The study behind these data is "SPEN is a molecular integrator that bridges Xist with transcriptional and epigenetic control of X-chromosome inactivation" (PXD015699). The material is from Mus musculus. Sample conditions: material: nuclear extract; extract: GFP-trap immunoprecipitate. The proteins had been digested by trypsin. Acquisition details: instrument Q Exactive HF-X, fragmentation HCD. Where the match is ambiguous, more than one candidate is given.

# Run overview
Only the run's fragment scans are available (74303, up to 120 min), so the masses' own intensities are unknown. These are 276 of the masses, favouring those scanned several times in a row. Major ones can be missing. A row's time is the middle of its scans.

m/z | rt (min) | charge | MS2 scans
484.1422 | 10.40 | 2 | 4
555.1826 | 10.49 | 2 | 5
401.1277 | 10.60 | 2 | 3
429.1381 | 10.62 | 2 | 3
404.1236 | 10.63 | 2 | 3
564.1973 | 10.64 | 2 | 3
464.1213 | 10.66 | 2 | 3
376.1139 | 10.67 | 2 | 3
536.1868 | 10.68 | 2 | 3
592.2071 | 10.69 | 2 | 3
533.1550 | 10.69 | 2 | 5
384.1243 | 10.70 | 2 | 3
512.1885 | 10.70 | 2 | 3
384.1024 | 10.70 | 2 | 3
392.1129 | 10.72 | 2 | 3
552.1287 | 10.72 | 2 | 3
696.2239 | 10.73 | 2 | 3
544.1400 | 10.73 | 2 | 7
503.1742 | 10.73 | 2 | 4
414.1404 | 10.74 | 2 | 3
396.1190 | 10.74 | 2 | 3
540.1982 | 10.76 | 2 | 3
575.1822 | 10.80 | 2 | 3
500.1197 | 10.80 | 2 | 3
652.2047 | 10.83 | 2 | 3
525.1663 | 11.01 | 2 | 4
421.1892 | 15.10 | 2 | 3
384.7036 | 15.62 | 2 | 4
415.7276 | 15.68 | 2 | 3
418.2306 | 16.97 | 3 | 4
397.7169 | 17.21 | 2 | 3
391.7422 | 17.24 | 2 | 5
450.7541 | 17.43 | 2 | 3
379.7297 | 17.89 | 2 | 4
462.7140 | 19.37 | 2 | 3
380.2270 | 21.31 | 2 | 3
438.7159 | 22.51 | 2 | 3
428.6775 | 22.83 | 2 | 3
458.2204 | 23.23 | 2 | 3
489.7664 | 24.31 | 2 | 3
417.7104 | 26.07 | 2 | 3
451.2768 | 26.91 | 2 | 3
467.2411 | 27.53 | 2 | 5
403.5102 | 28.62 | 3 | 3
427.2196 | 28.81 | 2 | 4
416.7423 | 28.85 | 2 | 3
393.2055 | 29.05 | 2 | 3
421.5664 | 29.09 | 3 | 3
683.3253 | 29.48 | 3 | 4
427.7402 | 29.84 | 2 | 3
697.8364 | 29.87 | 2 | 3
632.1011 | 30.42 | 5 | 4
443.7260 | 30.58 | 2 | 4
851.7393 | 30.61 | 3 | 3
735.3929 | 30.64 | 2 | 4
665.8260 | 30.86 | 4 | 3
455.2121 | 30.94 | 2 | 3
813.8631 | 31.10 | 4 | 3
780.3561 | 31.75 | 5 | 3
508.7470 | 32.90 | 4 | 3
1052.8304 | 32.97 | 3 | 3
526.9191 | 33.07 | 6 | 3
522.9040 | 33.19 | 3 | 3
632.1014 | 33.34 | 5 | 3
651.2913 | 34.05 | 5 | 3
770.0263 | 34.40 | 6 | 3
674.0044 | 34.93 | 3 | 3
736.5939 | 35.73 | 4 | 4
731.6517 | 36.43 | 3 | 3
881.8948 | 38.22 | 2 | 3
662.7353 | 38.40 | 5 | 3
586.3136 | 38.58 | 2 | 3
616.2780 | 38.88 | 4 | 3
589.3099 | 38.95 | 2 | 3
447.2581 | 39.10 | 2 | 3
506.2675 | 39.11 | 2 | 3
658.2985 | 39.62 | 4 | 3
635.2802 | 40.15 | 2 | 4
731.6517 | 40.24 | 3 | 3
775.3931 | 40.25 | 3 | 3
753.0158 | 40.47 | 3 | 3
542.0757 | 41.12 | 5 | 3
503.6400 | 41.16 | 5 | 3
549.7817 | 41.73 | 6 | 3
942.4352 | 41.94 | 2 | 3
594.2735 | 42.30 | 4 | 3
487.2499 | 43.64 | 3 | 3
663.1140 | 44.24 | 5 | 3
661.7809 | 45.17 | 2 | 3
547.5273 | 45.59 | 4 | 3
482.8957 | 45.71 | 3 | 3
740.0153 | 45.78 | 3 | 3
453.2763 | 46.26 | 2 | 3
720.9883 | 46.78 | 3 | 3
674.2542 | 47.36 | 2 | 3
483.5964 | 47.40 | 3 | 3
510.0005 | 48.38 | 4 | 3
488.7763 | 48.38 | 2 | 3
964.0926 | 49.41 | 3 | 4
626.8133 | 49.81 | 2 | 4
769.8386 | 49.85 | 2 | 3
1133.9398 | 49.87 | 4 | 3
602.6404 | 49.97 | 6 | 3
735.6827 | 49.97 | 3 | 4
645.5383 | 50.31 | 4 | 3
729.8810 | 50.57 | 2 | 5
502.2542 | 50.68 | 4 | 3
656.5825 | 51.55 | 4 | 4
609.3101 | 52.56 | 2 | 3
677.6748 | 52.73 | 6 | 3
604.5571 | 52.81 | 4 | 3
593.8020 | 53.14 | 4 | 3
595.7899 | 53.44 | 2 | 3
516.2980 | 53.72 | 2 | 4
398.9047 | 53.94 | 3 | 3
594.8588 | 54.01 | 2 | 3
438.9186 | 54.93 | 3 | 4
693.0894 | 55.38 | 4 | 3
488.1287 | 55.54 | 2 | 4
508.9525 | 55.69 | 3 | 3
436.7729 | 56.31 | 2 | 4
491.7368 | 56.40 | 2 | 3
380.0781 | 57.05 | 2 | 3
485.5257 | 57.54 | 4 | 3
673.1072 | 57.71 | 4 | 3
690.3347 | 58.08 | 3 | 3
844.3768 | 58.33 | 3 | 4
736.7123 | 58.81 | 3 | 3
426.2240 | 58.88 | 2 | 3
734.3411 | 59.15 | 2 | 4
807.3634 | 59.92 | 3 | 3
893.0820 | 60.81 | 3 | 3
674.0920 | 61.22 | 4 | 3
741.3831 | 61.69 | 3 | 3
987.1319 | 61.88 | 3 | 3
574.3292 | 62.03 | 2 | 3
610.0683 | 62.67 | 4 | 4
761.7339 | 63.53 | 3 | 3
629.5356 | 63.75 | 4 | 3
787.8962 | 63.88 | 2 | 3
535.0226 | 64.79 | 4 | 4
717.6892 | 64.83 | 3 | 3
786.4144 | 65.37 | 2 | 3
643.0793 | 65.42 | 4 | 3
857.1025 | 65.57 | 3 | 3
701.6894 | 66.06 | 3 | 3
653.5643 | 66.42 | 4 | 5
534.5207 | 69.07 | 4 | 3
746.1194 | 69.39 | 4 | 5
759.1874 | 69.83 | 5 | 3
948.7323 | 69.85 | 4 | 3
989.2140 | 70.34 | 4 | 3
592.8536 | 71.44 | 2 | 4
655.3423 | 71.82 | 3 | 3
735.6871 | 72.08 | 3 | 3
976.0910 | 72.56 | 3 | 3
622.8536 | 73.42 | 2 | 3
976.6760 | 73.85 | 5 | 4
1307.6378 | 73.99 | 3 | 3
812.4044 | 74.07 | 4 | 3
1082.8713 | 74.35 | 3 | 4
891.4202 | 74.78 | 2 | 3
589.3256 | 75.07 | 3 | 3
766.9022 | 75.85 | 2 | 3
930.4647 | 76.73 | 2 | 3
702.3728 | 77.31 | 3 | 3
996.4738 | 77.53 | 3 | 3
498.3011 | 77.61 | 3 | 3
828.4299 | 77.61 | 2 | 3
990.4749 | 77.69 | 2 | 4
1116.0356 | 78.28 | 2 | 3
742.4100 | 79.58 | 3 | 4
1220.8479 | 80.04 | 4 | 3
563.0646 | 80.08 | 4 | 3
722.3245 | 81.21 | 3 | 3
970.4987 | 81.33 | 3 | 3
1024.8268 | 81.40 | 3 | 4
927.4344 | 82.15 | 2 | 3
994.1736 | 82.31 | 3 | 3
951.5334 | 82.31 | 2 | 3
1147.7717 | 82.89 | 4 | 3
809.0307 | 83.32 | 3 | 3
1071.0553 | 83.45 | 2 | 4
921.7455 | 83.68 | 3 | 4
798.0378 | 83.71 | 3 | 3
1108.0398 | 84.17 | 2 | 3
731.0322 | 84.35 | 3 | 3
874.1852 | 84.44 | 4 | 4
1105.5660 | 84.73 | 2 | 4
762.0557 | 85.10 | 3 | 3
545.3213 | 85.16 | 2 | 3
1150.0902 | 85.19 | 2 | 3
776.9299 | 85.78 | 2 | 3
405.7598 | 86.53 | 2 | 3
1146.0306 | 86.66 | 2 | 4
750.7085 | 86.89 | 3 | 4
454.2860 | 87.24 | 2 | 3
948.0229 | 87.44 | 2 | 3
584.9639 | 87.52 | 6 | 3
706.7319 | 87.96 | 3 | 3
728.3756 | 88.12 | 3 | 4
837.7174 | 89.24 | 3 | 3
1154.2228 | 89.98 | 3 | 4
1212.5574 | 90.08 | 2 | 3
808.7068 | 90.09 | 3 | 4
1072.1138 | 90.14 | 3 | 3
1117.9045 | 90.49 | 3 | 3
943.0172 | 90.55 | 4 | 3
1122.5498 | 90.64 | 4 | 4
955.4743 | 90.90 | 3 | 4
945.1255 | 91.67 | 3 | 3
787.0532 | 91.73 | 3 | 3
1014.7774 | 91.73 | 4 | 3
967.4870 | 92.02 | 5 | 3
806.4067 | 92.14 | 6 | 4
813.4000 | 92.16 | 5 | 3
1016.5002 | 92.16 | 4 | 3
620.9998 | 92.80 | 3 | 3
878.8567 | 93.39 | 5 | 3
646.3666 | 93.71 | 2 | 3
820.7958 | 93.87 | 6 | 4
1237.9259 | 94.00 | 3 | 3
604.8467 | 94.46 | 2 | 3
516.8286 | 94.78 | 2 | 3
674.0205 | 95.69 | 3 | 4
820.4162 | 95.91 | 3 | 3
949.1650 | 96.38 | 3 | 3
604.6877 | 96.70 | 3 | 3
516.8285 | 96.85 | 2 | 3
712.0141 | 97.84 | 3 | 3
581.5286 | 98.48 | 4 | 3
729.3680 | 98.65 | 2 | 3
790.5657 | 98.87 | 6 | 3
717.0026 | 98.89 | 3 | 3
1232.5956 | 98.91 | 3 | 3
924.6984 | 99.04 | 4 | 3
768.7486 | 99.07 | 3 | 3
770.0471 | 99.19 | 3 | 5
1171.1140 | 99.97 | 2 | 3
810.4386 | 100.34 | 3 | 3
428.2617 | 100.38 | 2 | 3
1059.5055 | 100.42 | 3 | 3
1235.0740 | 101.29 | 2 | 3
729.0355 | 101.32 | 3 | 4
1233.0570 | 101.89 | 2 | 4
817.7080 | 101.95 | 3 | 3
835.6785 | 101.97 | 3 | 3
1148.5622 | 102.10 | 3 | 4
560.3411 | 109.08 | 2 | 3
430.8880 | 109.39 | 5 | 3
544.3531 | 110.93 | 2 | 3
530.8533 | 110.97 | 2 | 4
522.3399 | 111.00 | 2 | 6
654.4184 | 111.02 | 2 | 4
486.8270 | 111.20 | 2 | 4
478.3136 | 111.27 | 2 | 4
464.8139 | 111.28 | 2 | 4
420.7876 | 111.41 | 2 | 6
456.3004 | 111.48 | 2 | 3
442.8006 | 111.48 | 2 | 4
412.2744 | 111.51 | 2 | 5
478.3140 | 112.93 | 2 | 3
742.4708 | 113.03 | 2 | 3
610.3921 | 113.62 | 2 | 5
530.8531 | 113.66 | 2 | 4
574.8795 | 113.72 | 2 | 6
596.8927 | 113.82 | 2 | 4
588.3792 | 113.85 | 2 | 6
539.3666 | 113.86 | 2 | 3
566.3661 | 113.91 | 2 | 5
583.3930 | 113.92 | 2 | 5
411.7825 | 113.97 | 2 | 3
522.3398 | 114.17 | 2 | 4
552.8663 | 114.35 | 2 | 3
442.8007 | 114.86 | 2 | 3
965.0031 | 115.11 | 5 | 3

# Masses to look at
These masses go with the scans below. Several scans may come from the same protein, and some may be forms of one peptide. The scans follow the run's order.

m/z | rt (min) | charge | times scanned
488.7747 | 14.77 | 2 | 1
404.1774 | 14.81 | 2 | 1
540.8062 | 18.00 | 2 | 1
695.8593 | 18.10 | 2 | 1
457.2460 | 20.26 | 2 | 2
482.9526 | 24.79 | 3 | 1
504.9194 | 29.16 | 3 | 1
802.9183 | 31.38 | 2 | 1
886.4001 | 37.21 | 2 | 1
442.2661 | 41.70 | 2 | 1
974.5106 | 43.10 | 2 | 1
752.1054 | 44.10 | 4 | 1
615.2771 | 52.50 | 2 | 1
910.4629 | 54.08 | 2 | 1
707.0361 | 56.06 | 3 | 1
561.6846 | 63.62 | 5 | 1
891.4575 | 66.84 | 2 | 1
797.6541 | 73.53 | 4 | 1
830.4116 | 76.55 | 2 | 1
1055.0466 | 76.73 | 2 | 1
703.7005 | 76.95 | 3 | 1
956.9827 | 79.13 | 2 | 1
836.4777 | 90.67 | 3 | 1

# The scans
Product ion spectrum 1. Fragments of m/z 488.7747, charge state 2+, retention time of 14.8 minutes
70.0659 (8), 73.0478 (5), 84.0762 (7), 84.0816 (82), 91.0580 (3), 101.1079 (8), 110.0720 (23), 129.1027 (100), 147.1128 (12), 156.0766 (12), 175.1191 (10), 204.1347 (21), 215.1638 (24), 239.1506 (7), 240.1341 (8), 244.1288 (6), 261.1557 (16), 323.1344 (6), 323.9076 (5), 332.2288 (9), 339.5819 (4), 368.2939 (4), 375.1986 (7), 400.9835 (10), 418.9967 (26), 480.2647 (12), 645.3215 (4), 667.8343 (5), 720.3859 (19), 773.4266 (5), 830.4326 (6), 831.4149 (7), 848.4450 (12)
Peptide call: KQSDSVKGK - 99%
From: Small EDRK-rich factor 2 (Serf2, P84102)
Fragment annotation: [(84.0816, "imm K-NH3"), (101.1079, "a1"), (129.1027, "y1-H2O"), (147.1128, "y1"), (204.1347, "y2"), (239.1506, "b2-H2O"), (240.1341, "b2-NH3"), (332.2288, "y3"), (480.2647, "p-NH3++"), (645.3215, "b6"), (720.3859, "y7"), (773.4266, "b7"), (830.4326, "b8"), (831.4149, "y8-NH3"), (848.4450, "y8")]

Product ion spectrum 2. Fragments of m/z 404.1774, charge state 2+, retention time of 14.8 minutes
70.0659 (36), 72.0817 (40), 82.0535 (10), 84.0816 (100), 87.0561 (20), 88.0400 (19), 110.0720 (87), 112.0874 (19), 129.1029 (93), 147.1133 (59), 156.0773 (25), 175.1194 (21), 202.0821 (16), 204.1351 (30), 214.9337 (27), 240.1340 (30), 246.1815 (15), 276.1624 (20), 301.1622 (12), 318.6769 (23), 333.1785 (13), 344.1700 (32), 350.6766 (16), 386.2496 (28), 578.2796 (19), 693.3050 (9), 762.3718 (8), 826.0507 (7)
Peptide call: NDGSTEGK - 99%
From: Cleavage and polyadenylation specificity factor subunit 1 (Cpsf1, Q9EPU4)
Fragment annotation: [(84.0816, "imm K-NH3"), (87.0561, "a1"), (88.0400, "imm D"), (129.1029, "y1-H2O"), (147.1133, "y1"), (202.0821, "a2"), (204.1351, "y2"), (333.1785, "y3"), (578.2796, "y6"), (693.3050, "y7")]

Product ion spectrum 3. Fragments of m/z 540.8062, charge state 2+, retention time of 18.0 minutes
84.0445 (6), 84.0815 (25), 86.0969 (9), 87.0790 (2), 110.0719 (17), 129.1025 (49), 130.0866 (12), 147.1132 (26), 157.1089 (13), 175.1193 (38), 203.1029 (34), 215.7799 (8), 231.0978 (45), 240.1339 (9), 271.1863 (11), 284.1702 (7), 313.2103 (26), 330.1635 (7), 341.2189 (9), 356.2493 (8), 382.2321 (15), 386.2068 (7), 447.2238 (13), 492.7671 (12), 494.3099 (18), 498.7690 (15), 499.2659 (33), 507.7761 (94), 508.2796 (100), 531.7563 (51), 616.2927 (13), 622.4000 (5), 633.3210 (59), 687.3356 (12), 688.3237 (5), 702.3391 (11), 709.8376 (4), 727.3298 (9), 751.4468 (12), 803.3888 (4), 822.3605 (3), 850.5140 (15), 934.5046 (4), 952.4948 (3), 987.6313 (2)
Peptide call: TEVEKPLHK - 99%
From: a variant or close relative of Decapping and exoribonuclease protein (Dxo, O70348)
Fragment annotation: [(84.0445, "imm E-H2O"), (84.0815, "imm K-NH3"), (86.0969, "imm L/I"), (110.0719, "imm H"), (129.1025, "y1-H2O"), (130.0866, "y1-NH3"), (147.1132, "y1"), (203.1029, "a2"), (231.0978, "b2"), (284.1702, "y2"), (330.1635, "b3"), (494.3099, "y4"), (622.4000, "y5"), (751.4468, "y6"), (850.5140, "y7"), (934.5046, "b8")]

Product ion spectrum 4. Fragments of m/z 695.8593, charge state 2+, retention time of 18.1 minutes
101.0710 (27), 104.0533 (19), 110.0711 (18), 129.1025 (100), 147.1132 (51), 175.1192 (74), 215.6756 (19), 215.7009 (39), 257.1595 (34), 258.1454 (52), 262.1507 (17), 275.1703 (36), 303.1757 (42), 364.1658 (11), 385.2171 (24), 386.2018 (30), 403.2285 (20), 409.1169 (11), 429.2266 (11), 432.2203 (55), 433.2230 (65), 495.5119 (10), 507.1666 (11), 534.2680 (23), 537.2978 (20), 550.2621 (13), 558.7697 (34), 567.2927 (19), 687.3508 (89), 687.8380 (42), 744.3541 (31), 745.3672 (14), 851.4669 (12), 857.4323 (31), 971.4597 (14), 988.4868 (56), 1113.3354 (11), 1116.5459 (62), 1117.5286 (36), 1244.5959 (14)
Peptide call: KQRDSEIMQQK - 99%
From: Small EDRK-rich factor 2 (Serf2, P84102) (or a close relative)
Fragment annotation: [(101.0710, "imm Q"), (104.0533, "imm M"), (129.1025, "y1-H2O"), (147.1132, "y1"), (257.1595, "b2"), (258.1454, "y2-NH3"), (275.1703, "y2"), (364.1658, "b6-NH3++"), (385.2171, "y3-H2O"), (386.2018, "y3-NH3"), (403.2285, "y3"), (429.2266, "b7++"), (432.2203, "y7++"), (534.2680, "y4"), (550.2621, "b9-NH3++"), (558.7697, "b9++"), (687.3508, "p-NH3++"), (744.3541, "b6"), (857.4323, "b7"), (971.4597, "b8-NH3"), (988.4868, "b8"), (1116.5459, "b9"), (1117.5286, "y9-NH3"), (1244.5959, "b10")]

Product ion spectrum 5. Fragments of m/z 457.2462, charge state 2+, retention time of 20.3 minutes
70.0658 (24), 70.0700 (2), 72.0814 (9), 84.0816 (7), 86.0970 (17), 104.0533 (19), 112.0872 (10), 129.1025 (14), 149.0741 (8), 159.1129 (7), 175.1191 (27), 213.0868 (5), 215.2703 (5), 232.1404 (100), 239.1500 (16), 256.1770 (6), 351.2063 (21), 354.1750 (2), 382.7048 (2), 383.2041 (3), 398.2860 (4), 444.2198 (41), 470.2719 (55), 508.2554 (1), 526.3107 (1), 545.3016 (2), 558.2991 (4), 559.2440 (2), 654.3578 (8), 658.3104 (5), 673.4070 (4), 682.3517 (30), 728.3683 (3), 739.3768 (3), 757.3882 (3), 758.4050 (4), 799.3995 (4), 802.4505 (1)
Peptide call: VRVDPDGR - 99%
From: Cleavage and polyadenylation specificity factor subunit 1 (Cpsf1, Q9EPU4)
Fragment annotation: [(70.0658, "imm P"), (72.0814, "imm V"), (112.0872, "imm R-NH3"), (175.1191, "y1"), (213.0868, "internal DP"), (232.1404, "y2"), (239.1500, "b2-NH3"), (256.1770, "b2"), (444.2198, "y4"), (470.2719, "b4"), (559.2440, "y5"), (654.3578, "a6"), (658.3104, "y6"), (682.3517, "b6"), (739.3768, "b7")]

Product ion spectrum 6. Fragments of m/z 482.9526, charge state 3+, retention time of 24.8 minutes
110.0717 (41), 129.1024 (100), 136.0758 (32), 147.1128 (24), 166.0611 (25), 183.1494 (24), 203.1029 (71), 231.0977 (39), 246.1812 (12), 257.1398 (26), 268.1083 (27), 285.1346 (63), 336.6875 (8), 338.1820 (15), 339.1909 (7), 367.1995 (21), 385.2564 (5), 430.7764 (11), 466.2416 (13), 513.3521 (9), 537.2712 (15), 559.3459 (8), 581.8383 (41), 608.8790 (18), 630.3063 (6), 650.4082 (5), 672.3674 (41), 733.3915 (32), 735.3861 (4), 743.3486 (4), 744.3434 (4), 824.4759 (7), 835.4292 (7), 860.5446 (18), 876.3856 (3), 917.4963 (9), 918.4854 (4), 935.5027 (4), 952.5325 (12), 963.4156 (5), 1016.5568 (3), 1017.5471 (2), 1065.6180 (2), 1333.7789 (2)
Compared with scan 3, this peptide measures about 366.24 Da heavier. Shared peaks include that scan's b2. Shifted by that mass: that scan's y1 to 513.3521 (y4 here), y2 to 650.4082 (y5 here), y4 to 860.5446 (y7 here).
Peptide call: TEVEKPLHKLPR - 99%
From: a variant or close relative of Decapping and exoribonuclease protein (Dxo, O70348)
Fragment annotation: [(110.0717, "imm H"), (203.1029, "a2"), (231.0977, "b2"), (385.2564, "y3"), (430.7764, "y7++"), (513.3521, "y4"), (559.3459, "y9++"), (608.8790, "y10++"), (650.4082, "y5"), (860.5446, "y7")]

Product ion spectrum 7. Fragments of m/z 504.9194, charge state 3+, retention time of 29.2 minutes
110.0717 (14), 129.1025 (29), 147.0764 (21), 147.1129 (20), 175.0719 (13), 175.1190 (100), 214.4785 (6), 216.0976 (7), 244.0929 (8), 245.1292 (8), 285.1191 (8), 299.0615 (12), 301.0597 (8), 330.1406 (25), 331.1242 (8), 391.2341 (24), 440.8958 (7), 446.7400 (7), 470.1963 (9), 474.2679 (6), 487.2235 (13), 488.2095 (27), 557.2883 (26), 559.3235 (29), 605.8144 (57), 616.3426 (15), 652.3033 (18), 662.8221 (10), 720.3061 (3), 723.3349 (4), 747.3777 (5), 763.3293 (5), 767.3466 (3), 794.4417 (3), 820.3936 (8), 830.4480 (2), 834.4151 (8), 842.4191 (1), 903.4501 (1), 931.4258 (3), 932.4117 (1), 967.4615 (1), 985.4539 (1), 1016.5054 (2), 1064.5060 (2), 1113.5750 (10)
Peptide call: SSQPPADRDPAPFK - 99%
From: Cleavage and polyadenylation specificity factor subunit 1 (Cpsf1, Q9EPU4)
Fragment annotation: [(129.1025, "y1-H2O"), (147.0764, "a2"), (147.1129, "y1"), (175.0719, "b2"), (285.1191, "b3-H2O"), (391.2341, "y3"), (557.2883, "y10++"), (559.3235, "y5"), (605.8144, "y11++"), (652.3033, "internal PPADRD"), (830.4480, "y7"), (1113.5750, "y10")]

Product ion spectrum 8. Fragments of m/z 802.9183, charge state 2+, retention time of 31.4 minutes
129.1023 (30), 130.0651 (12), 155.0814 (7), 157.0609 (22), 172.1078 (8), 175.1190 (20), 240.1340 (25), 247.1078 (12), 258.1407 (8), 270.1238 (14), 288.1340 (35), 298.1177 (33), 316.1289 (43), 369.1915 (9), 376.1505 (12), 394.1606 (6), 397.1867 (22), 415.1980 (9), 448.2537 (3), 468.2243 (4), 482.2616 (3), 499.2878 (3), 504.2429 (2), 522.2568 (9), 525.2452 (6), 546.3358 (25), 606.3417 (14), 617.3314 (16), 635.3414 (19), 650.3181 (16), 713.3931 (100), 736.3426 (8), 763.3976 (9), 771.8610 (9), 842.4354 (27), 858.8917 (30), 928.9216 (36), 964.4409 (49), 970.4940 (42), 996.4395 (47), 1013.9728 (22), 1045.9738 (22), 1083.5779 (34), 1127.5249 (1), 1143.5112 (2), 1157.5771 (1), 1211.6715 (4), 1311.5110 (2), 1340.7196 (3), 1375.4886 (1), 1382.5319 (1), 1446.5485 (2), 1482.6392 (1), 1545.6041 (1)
Peptide call: YTEKLQEPPASSVR - 99%
From: Cleavage and polyadenylation specificity factor subunit 1 (Cpsf1, Q9EPU4)
Fragment annotation: [(175.1190, "y1"), (247.1078, "b2-H2O"), (376.1505, "b3-H2O"), (394.1606, "b3"), (448.2537, "y4"), (499.2878, "internal EKLQ"), (504.2429, "b4-H2O"), (522.2568, "b4"), (606.3417, "y11++"), (617.3314, "b5-H2O"), (635.3414, "b5"), (713.3931, "y7"), (763.3976, "b6"), (842.4354, "y8"), (970.4940, "y9"), (1083.5779, "y10"), (1157.5771, "b10"), (1211.6715, "y11"), (1340.7196, "y12")]

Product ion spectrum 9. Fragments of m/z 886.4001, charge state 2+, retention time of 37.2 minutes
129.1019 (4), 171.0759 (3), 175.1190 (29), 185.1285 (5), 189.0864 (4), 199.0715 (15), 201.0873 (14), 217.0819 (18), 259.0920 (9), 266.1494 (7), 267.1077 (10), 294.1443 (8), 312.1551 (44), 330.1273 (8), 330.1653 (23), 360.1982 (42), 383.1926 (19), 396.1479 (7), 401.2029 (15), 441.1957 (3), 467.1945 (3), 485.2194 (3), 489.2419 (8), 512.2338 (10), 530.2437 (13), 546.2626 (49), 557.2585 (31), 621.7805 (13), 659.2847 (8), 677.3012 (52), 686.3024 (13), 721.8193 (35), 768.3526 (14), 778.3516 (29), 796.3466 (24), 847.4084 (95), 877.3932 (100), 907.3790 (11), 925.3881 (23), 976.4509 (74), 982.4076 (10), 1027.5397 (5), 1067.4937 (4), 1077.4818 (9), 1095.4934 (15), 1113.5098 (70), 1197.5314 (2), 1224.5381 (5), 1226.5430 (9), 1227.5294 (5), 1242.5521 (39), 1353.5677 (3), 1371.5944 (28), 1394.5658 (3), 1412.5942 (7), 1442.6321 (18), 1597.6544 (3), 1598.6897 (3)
Peptide call: ESLAEEHEGLMGEGQR - 99%
From: Cleavage and polyadenylation specificity factor subunit 1 (Cpsf1, Q9EPU4)
Fragment annotation: [(175.1190, "y1"), (185.1285, "internal LA"), (189.0864, "a2"), (199.0715, "b2-H2O"), (201.0873, "internal AE"), (217.0819, "b2"), (259.0920, "internal EE"), (267.1077, "internal EH"), (312.1551, "b3-H2O"), (330.1273, "internal AEE"), (330.1653, "b3"), (360.1982, "y3"), (383.1926, "b4-H2O"), (396.1479, "internal EEH"), (401.2029, "b4"), (489.2419, "y4"), (512.2338, "b5-H2O"), (530.2437, "b5"), (546.2626, "y5"), (557.2585, "y10++"), (621.7805, "y11++"), (659.2847, "b6"), (677.3012, "y6"), (686.3024, "y12++"), (721.8193, "y13++"), (768.3526, "a7"), (796.3466, "b7"), (847.4084, "y8"), (877.3932, "p-H2O++"), (907.3790, "b8-H2O"), (925.3881, "b8"), (976.4509, "y9"), (982.4076, "b9"), (1067.4937, "a10"), (1077.4818, "b10-H2O"), (1095.4934, "b10"), (1113.5098, "y10"), (1224.5381, "y11-H2O"), (1226.5430, "b11"), (1242.5521, "y11"), (1371.5944, "y12"), (1412.5942, "b13"), (1442.6321, "y13")]

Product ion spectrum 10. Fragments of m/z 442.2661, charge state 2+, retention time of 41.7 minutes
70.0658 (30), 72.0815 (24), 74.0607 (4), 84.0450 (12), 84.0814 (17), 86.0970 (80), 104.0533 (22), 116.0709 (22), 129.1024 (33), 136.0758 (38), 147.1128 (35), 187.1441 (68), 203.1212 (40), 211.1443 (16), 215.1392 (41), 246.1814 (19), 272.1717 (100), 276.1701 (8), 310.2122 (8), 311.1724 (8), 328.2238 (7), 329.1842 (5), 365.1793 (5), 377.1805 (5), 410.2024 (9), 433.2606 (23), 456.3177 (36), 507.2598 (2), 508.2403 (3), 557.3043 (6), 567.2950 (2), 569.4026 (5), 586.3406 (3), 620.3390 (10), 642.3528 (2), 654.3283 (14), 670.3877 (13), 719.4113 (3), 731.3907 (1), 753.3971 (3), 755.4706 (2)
Peptide call: QGELPLVK - 90%
From: Cleavage and polyadenylation specificity factor subunit 1 (Cpsf1, Q9EPU4)
Fragment annotation: [(70.0658, "imm P"), (72.0815, "imm V"), (84.0450, "imm E-H2O"), (84.0814, "imm K-NH3"), (86.0970, "imm L/I"), (129.1024, "y1-H2O"), (147.1128, "y1"), (246.1814, "y2"), (310.2122, "internal PLV"), (410.2024, "b4-H2O"), (433.2606, "p-H2O++"), (456.3177, "y4"), (507.2598, "b5-H2O"), (508.2403, "b5-NH3"), (569.4026, "y5"), (620.3390, "b6-H2O"), (719.4113, "b7-H2O"), (755.4706, "y7")]

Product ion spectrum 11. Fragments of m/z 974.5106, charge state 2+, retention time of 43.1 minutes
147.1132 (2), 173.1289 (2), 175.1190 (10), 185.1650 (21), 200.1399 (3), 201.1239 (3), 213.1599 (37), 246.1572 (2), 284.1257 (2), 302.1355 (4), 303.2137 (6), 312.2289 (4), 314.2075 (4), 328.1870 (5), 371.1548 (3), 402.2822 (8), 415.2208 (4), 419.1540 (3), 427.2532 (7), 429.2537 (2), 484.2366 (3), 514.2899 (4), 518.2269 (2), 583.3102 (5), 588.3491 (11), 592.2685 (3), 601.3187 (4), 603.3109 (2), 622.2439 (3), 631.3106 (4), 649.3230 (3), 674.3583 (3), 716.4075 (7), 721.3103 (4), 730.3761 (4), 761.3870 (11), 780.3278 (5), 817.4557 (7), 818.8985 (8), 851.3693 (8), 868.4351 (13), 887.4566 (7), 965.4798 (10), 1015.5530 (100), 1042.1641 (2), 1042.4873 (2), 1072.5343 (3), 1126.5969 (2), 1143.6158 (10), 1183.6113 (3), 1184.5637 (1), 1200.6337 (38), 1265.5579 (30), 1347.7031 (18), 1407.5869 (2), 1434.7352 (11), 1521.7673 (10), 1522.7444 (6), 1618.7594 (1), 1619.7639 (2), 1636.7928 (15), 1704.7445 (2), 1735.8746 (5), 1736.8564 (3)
Peptide call: VLVDSSFGQPTTQGEVRK - 99%
From: Cleavage and polyadenylation specificity factor subunit 1 (Cpsf1, Q9EPU4)
Fragment annotation: [(147.1132, "y1"), (185.1650, "a2"), (213.1599, "b2"), (284.1257, "internal VDS-H2O"), (302.1355, "internal VDS"), (303.2137, "y2"), (312.2289, "b3"), (328.1870, "internal LVD"), (402.2822, "y3"), (415.2208, "internal LVDS"), (427.2532, "b4"), (514.2899, "b5"), (583.3102, "b6-H2O"), (588.3491, "y5"), (601.3187, "b6"), (674.3583, "y12++"), (716.4075, "y6"), (730.3761, "b7-H2O"), (761.3870, "y14++"), (817.4557, "y7"), (818.8985, "y15++"), (868.4351, "y16++"), (1015.5530, "y9"), (1126.5969, "y10-NH3"), (1143.6158, "y10"), (1183.6113, "y11-NH3"), (1200.6337, "y11"), (1347.7031, "y12"), (1434.7352, "y13"), (1521.7673, "y14"), (1619.7639, "y15-NH3"), (1636.7928, "y15"), (1735.8746, "y16")]

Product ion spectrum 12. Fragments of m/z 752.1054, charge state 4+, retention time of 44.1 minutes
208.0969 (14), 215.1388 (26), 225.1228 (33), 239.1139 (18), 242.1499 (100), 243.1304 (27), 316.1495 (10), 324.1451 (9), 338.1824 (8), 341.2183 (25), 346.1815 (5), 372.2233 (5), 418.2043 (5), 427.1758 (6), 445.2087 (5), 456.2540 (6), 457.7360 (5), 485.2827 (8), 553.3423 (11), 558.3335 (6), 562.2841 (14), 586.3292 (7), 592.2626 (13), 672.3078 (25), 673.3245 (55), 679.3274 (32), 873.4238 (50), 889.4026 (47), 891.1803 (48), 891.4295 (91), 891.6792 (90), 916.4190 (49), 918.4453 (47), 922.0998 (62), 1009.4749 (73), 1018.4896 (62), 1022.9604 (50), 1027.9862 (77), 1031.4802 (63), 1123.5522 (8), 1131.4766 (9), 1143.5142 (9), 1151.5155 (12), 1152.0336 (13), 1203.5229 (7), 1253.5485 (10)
Peptide call: IQVDTFKQNENGEYTDHLHSASCQIK - 60%; else something else - 40%
From: Upstream-binding protein 1 (Ubp1, Q811S7), if the peptide is right
Fragment annotation: [(225.1228, "b2-NH3"), (242.1499, "b2"), (316.1495, "internal VDT"), (338.1824, "internal LHS"), (341.2183, "b3"), (456.2540, "b4"), (562.2841, "y10++"), (679.3274, "b12-NH3++"), (873.4238, "y8"), (922.0998, "y24+++"), (1123.5522, "y10"), (1151.5155, "y20++")]

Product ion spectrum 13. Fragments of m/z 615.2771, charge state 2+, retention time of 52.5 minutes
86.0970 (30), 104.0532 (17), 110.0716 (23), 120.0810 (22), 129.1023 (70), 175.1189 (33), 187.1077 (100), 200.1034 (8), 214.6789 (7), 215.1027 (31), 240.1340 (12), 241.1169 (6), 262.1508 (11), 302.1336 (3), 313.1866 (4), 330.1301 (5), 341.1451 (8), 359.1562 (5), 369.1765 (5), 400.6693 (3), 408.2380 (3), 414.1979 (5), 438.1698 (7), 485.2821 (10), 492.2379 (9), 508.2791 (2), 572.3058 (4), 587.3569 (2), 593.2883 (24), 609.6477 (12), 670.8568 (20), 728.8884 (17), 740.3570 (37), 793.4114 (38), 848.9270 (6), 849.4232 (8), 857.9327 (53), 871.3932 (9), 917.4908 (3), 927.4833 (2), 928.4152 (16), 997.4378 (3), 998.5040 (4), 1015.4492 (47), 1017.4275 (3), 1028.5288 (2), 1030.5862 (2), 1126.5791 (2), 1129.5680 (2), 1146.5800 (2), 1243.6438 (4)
Peptide call: DVSGMFTTESR - 99%
From: Cleavage and polyadenylation specificity factor subunit 1 (Cpsf1, Q9EPU4)
Fragment annotation: [(104.0532, "imm M"), (120.0810, "imm F"), (175.1189, "y1"), (187.1077, "a2"), (215.1027, "b2"), (262.1508, "y2"), (302.1336, "b3"), (341.1451, "b4-H2O"), (359.1562, "b4"), (492.2379, "y4"), (593.2883, "y5"), (740.3570, "y6"), (871.3932, "y7"), (928.4152, "y8"), (997.4378, "y9-H2O"), (1015.4492, "y9")]

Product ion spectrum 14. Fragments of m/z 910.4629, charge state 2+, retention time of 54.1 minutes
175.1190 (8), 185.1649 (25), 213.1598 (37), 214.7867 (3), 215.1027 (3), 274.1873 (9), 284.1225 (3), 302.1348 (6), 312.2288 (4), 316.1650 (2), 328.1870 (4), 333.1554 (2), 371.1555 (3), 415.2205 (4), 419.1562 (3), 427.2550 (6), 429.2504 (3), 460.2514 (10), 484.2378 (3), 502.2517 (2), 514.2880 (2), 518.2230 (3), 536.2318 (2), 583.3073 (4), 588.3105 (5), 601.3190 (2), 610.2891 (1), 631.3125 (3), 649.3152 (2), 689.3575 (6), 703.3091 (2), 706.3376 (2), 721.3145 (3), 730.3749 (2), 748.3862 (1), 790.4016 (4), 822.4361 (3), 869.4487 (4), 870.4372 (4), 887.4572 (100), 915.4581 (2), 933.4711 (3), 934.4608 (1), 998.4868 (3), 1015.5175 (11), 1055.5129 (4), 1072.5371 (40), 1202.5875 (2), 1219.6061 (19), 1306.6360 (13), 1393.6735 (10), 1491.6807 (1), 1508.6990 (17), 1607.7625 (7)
Against scan 11, the neutral mass is about 128.10 Da lighter. Recurring here: that scan's b2, b3, b4, b5 and b6. Moved by the same mass: scan 11's y2 to 175.1190 (y1 here), y3 to 274.1873 (y2 here), y5 to 460.2514 (y4 here), y6 to 588.3105 (y5 here), y7 to 689.3575 (y6 here).
Peptide call: VLVDSSFGQPTTQGEVR - 99%
From: Cleavage and polyadenylation specificity factor subunit 1 (Cpsf1, Q9EPU4)
Fragment annotation: [(175.1190, "y1"), (185.1649, "a2"), (213.1598, "b2"), (215.1027, "internal VD"), (274.1873, "y2"), (284.1225, "internal VDS-H2O"), (302.1348, "internal VDS"), (312.2288, "b3"), (328.1870, "internal LVD"), (333.1554, "internal FGQ"), (415.2205, "internal LVDS"), (427.2550, "b4"), (460.2514, "y4"), (514.2880, "b5"), (583.3073, "b6-H2O"), (588.3105, "y5"), (601.3190, "b6"), (689.3575, "y6"), (730.3749, "b7-H2O"), (748.3862, "b7"), (790.4016, "y7"), (869.4487, "y8-H2O"), (870.4372, "y8-NH3"), (887.4572, "y8"), (915.4581, "b9-H2O"), (933.4711, "b9"), (998.4868, "y9-NH3"), (1015.5175, "y9"), (1055.5129, "y10-NH3"), (1072.5371, "y10"), (1202.5875, "y11-NH3"), (1219.6061, "y11"), (1306.6360, "y12"), (1393.6735, "y13"), (1491.6807, "y14-NH3"), (1508.6990, "y14"), (1607.7625, "y15")]

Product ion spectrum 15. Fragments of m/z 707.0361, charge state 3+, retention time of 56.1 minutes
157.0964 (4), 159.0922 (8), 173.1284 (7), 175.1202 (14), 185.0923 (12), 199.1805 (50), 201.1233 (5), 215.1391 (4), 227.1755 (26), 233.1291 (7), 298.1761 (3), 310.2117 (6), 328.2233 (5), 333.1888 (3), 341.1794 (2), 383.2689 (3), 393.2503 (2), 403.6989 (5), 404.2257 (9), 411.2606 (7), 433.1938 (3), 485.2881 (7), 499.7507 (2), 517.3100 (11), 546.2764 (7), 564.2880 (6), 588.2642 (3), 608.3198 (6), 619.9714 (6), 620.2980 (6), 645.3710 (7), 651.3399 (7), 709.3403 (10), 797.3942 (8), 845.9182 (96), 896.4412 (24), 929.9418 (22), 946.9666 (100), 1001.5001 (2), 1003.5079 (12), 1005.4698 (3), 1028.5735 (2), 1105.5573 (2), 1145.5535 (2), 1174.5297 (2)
Peptide call: LLTTPYERQEGWQLAASR - 99%
From: Decapping and exoribonuclease protein (Dxo, O70348)
Fragment annotation: [(159.0922, "imm W"), (175.1202, "y1"), (199.1805, "a2"), (215.1391, "internal LT"), (227.1755, "b2"), (310.2117, "b3-H2O"), (328.2233, "b3"), (333.1888, "y3"), (404.2257, "y4"), (411.2606, "b4-H2O"), (517.3100, "y5"), (564.2880, "y10-H2O++"), (645.3710, "y6"), (651.3399, "y11++"), (797.3942, "y13++"), (845.9182, "y14++"), (896.4412, "y15++"), (946.9666, "y16++"), (1003.5079, "y17++")]

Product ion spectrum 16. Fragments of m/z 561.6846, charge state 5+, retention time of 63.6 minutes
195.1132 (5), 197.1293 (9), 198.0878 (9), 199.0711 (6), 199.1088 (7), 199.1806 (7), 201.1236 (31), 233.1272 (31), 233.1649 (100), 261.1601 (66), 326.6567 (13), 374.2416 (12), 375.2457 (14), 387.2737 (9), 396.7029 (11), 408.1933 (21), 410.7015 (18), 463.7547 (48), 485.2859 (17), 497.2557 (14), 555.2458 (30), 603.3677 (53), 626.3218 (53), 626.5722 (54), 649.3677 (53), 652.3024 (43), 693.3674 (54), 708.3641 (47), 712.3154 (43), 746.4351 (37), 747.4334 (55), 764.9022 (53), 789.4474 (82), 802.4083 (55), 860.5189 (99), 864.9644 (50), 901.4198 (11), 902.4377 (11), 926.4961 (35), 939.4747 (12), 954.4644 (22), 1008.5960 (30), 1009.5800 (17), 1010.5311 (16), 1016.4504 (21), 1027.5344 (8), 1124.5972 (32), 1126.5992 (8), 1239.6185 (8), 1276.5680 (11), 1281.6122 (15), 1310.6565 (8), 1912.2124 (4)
Peptide call: SSQPPADRDPAPFKADPTHWCLLVR - 90%
From: Cleavage and polyadenylation specificity factor subunit 1 (Cpsf1, Q9EPU4)
Fragment annotation: [(387.2737, "y3"), (463.7547, "y7++"), (555.2458, "internal PADRD"), (603.3677, "y5"), (652.3024, "internal PPADRD"), (789.4474, "y6"), (802.4083, "y21+++"), (926.4961, "y7"), (1010.5311, "y8-NH3"), (1027.5344, "y8"), (1124.5972, "y9"), (1239.6185, "y10"), (1310.6565, "y11")]

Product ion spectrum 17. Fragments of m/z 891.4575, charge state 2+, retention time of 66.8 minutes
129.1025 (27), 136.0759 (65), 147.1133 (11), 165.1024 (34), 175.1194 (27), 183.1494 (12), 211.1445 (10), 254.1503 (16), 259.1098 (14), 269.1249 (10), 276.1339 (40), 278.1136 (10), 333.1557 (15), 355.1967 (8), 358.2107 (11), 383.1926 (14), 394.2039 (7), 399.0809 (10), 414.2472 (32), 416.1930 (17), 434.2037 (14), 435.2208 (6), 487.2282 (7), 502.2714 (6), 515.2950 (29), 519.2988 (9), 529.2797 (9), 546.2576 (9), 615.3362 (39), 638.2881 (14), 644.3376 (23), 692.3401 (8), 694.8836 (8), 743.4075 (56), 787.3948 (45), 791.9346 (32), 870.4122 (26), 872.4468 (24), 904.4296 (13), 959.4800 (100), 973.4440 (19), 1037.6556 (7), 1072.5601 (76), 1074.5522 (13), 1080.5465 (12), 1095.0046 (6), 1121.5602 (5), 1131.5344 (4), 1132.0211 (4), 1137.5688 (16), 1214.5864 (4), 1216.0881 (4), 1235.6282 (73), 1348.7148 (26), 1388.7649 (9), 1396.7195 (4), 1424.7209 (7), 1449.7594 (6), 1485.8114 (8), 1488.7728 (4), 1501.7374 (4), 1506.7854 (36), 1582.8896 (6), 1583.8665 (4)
Peptide call: FQGTLYLSEVETPAAR - 99%
From: Decapping and exoribonuclease protein (Dxo, O70348)
Fragment annotation: [(136.0759, "imm Y"), (175.1194, "y1"), (259.1098, "b2-NH3"), (276.1339, "b2"), (333.1557, "b3"), (414.2472, "y4"), (416.1930, "b4-H2O"), (434.2037, "b4"), (435.2208, "internal GTLY"), (515.2950, "y5"), (529.2797, "b5-H2O"), (644.3376, "y6"), (692.3401, "b6-H2O"), (743.4075, "y7"), (872.4468, "y8"), (959.4800, "y9"), (1072.5601, "y10"), (1121.5602, "b10-NH3"), (1235.6282, "y11"), (1348.7148, "y12"), (1449.7594, "y13"), (1488.7728, "y14-H2O"), (1506.7854, "y14")]

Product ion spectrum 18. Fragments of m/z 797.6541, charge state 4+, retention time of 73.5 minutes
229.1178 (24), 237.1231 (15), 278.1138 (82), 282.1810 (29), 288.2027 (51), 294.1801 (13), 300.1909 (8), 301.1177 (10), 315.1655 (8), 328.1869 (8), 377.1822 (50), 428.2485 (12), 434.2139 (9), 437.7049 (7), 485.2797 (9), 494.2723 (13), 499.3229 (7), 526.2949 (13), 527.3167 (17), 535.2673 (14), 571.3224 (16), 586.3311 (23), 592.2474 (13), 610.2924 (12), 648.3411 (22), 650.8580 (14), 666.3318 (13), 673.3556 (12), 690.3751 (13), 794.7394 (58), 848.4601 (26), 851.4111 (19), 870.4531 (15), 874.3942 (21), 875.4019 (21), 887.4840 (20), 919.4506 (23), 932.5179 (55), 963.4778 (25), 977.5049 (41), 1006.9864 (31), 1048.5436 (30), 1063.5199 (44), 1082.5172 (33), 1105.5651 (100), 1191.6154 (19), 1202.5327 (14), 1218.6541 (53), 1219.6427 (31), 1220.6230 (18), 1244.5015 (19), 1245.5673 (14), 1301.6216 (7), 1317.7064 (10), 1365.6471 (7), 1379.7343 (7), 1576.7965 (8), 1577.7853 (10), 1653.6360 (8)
Peptide call: LSVVEYDPGTHDLKTLSLHYFEEPELR - 60%; else something else - 40%
From: Cleavage and polyadenylation specificity factor subunit 1 (Cpsf1, Q9EPU4), if the peptide is right
Fragment annotation: [(282.1810, "b3-H2O"), (288.2027, "y2"), (300.1909, "b3"), (328.1869, "internal VVE"), (494.2723, "internal HDLK"), (610.2924, "y9++"), (673.3556, "b6-H2O"), (794.7394, "y20+++"), (919.4506, "y7"), (963.4778, "y24+++"), (1082.5172, "y8"), (1105.5651, "y18-H2O++"), (1191.6154, "y20++"), (1202.5327, "y9-NH3")]
Another precursor seems to contribute: YNVLGAETVLTQMR [z=2] - b2 278.1138, b3 377.1822, y4 535.2673, y7 848.4601, y8 977.5049, y9 1048.5436, y11 1218.6541

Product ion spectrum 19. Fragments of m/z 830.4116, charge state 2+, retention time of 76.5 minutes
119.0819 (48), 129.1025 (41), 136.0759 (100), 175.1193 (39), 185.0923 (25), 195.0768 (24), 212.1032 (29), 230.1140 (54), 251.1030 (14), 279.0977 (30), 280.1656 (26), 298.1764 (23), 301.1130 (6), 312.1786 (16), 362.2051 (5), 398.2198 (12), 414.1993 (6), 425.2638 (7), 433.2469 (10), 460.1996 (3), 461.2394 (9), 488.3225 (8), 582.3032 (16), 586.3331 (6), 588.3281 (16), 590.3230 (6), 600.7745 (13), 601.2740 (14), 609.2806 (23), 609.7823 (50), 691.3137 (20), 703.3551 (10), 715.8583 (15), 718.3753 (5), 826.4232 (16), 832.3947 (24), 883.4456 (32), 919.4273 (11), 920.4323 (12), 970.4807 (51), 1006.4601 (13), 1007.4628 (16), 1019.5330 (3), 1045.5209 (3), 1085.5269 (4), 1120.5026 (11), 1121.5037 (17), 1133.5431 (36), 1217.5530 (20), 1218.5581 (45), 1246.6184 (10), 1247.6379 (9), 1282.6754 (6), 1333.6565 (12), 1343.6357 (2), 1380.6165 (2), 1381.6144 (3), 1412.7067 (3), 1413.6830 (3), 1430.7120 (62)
Peptide call: TQPSLYSGPFPFYR - 99%
From: Decapping and exoribonuclease protein (Dxo, O70348)
Fragment annotation: [(136.0759, "imm Y"), (175.1193, "y1"), (185.0923, "internal PS"), (212.1032, "b2-H2O"), (230.1140, "b2"), (251.1030, "internal YS"), (280.1656, "internal PSL-H2O"), (298.1764, "internal PSL"), (414.1993, "b4"), (461.2394, "internal PSLY"), (582.3032, "y4"), (715.8583, "y12++"), (826.4232, "y6"), (883.4456, "y7"), (970.4807, "y8"), (1133.5431, "y9"), (1246.6184, "y10"), (1333.6565, "y11"), (1412.7067, "y12-H2O"), (1413.6830, "y12-NH3"), (1430.7120, "y12")]

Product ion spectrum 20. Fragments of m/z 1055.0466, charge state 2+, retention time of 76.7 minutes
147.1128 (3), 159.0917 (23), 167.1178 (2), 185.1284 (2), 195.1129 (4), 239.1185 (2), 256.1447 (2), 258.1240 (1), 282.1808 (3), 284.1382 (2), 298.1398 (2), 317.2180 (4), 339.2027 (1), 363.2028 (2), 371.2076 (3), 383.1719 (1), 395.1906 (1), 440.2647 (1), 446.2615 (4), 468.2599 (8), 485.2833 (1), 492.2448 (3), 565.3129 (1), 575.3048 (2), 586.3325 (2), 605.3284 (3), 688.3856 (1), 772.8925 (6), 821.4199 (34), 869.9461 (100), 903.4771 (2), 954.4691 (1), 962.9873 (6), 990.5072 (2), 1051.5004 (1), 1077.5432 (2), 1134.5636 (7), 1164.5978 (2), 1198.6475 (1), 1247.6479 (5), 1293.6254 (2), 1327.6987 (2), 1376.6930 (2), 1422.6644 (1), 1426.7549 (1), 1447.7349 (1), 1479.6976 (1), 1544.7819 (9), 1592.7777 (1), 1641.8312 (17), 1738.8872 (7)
Peptide call: IAWPPPAELGSSGSALEEGIK - 75%; else something else - 25%
Fragment annotation: [(147.1128, "y1"), (159.0917, "imm W"), (167.1178, "b2-H2O"), (185.1284, "b2"), (195.1129, "internal PP"), (256.1447, "internal WP-CO"), (258.1240, "internal AW"), (284.1382, "internal WP"), (298.1398, "internal PAE"), (317.2180, "y3"), (363.2028, "internal PPPA"), (371.2076, "b3"), (395.1906, "internal PPAE"), (440.2647, "a4"), (446.2615, "y4"), (468.2599, "b4"), (492.2448, "internal PPPAE"), (565.3129, "b5"), (575.3048, "y5"), (605.3284, "internal PPPAEL"), (688.3856, "y6"), (772.8925, "y16++"), (821.4199, "y17++"), (869.9461, "y18++"), (903.4771, "y9"), (954.4691, "y19-NH3++"), (962.9873, "y19++"), (990.5072, "y10"), (1077.5432, "y11"), (1134.5636, "y12"), (1247.6479, "y13"), (1376.6930, "y14"), (1447.7349, "y15"), (1544.7819, "y16"), (1641.8312, "y17"), (1738.8872, "y18")]

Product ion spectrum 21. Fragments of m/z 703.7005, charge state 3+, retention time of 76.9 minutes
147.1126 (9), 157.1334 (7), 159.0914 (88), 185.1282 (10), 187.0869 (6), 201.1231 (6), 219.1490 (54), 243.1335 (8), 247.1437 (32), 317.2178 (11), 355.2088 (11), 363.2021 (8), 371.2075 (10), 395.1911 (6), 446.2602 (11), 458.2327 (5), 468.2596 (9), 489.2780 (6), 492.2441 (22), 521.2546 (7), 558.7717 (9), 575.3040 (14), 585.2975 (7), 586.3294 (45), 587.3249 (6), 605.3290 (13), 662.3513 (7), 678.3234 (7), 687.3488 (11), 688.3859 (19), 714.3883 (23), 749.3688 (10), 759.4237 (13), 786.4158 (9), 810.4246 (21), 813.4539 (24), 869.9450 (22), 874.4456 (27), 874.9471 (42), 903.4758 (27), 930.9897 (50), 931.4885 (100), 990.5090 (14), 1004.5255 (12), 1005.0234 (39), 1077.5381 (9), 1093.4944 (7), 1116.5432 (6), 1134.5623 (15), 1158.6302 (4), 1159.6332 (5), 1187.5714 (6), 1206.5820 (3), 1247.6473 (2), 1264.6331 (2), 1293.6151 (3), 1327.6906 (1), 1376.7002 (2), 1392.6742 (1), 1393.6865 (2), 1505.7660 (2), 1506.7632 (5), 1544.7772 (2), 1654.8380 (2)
Peptide call: IAWPPPAELGSSGSALEEGIK - 75%; else something else - 25%
Fragment annotation: [(147.1126, "y1"), (157.1334, "a2"), (159.0914, "imm W"), (185.1282, "b2"), (317.2178, "y3"), (363.2021, "internal PPPA"), (371.2075, "b3"), (395.1911, "internal PPAE"), (446.2602, "y4"), (468.2596, "b4"), (492.2441, "internal PPPAE"), (575.3040, "y5"), (605.3290, "internal PPPAEL"), (688.3859, "y6"), (759.4237, "y7"), (869.9450, "y18++"), (903.4758, "y9"), (990.5090, "y10"), (1077.5381, "y11"), (1116.5432, "y12-H2O"), (1134.5623, "y12"), (1247.6473, "y13"), (1376.7002, "y14"), (1544.7772, "y16")]

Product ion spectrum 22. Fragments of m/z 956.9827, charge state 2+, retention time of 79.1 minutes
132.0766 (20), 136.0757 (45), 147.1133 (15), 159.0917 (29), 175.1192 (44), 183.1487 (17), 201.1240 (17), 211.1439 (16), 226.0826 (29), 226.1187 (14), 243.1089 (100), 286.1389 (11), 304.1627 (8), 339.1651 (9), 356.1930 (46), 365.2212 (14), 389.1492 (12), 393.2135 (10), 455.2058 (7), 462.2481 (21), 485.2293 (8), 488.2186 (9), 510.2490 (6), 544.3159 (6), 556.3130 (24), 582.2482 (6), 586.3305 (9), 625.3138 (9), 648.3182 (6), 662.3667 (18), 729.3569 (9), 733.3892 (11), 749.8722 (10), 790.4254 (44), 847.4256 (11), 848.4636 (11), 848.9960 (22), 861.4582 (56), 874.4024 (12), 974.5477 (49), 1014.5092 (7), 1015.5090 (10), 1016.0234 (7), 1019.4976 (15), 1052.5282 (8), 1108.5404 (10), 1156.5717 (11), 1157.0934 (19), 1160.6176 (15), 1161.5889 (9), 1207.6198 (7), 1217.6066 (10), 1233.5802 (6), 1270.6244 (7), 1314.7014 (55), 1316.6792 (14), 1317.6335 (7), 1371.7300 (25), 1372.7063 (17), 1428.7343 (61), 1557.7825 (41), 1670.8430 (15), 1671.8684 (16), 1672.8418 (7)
Peptide call: NQLEGGPGWLAGATVTWR - 99%
From: Decapping and exoribonuclease protein (Dxo, O70348)
Fragment annotation: [(159.0917, "imm W"), (175.1192, "y1"), (201.1240, "internal TV"), (226.0826, "b2-NH3"), (243.1089, "b2"), (339.1651, "b3-NH3"), (356.1930, "b3"), (462.2481, "y3"), (485.2293, "b4"), (582.2482, "b6-NH3"), (662.3667, "y5"), (733.3892, "y6"), (790.4254, "y7"), (861.4582, "y8"), (974.5477, "y9"), (1052.5282, "b10"), (1160.6176, "y10"), (1233.5802, "b13-H2O"), (1314.7014, "y12"), (1371.7300, "y13"), (1428.7343, "y14"), (1557.7825, "y15"), (1670.8430, "y16")]

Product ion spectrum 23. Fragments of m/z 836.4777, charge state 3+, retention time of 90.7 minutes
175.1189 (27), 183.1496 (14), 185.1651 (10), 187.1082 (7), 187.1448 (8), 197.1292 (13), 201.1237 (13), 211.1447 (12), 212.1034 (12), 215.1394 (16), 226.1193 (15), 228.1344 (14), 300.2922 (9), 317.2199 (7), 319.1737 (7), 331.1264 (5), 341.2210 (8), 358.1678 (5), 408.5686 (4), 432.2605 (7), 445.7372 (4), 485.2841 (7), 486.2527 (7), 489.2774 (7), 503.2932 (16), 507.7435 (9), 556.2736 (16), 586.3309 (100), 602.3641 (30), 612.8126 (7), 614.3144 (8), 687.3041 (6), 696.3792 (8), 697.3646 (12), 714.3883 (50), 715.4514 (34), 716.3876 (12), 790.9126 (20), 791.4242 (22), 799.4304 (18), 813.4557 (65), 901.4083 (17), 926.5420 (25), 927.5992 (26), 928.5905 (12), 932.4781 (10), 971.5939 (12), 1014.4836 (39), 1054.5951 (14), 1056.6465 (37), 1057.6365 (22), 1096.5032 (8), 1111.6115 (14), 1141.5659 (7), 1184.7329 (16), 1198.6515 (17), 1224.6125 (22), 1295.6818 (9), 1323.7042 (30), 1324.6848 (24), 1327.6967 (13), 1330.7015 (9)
Peptide call: EEATRQGELPLVKEVLLVALGSR - 99%
From: Cleavage and polyadenylation specificity factor subunit 1 (Cpsf1, Q9EPU4)
Fragment annotation: [(175.1189, "y1"), (319.1737, "y3"), (341.2210, "internal VALG"), (358.1678, "b6++"), (432.2605, "y4"), (485.2841, "y5-H2O"), (503.2932, "y5"), (507.7435, "b9++"), (556.2736, "b10++"), (602.3641, "y6"), (612.8126, "b11++"), (715.4514, "y7"), (790.9126, "b14++"), (901.4083, "b8"), (927.5992, "y9"), (1014.4836, "b9"), (1056.6465, "y10"), (1184.7329, "y11"), (1224.6125, "b11"), (1323.7042, "b12")]

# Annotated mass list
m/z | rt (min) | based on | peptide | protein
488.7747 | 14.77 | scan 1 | KQSDSVKGK | Serf2
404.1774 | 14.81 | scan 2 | NDGSTEGK | Cpsf1
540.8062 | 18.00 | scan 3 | TEVEKPLHK | a variant or close relative of Dxo
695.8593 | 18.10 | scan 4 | KQRDSEIMQQK | Serf2 (or a close relative)
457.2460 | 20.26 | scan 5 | VRVDPDGR | Cpsf1
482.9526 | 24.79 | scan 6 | TEVEKPLHKLPR | a variant or close relative of Dxo
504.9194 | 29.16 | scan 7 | SSQPPADRDPAPFK | Cpsf1
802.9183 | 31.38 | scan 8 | YTEKLQEPPASSVR | Cpsf1
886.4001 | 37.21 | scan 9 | ESLAEEHEGLMGEGQR | Cpsf1
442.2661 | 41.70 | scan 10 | QGELPLVK | Cpsf1
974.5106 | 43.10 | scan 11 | VLVDSSFGQPTTQGEVRK | Cpsf1
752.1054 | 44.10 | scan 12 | IQVDTFKQNENGEYTDHLHSASCQIK (uncertain) | Ubp1, if the peptide is right
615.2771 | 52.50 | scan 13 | DVSGMFTTESR | Cpsf1
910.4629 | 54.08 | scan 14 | VLVDSSFGQPTTQGEVR | Cpsf1
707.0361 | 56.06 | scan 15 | LLTTPYERQEGWQLAASR | Dxo
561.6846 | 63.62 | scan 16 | SSQPPADRDPAPFKADPTHWCLLVR | Cpsf1
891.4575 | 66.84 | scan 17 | FQGTLYLSEVETPAAR | Dxo
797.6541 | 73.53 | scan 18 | LSVVEYDPGTHDLKTLSLHYFEEPELR (uncertain) | Cpsf1, if the peptide is right
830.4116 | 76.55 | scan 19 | TQPSLYSGPFPFYR | Dxo
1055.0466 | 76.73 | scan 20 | IAWPPPAELGSSGSALEEGIK (uncertain) | -
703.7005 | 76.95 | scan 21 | IAWPPPAELGSSGSALEEGIK (uncertain) | -
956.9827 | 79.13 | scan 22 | NQLEGGPGWLAGATVTWR | Dxo
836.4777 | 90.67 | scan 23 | EEATRQGELPLVKEVLLVALGSR | Cpsf1

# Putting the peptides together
- Scans 1 and 4: 2 peptides of Small EDRK-rich factor 2 (Serf2, P84102). These scans cover residues 17-25 and 37-47 of its 59 residues. 1 of the peptides could also come from a close relative.
- Scans 2, 5, 7, 8, 9, 10, 11, 13, 14, 16 and 23: 11 peptides of Cleavage and polyadenylation specificity factor subunit 1 (Cpsf1, Q9EPU4). These scans cover residues 53-60, 141-148, 167-182, 396-409, 701-711, 763-787 and 815-855 of its 1441 residues. Scan 18 may belong here too.
- Scans 3, 6, 15, 17, 19 and 22: 6 peptides of Decapping and exoribonuclease protein (Dxo, O70348) or of its close relatives.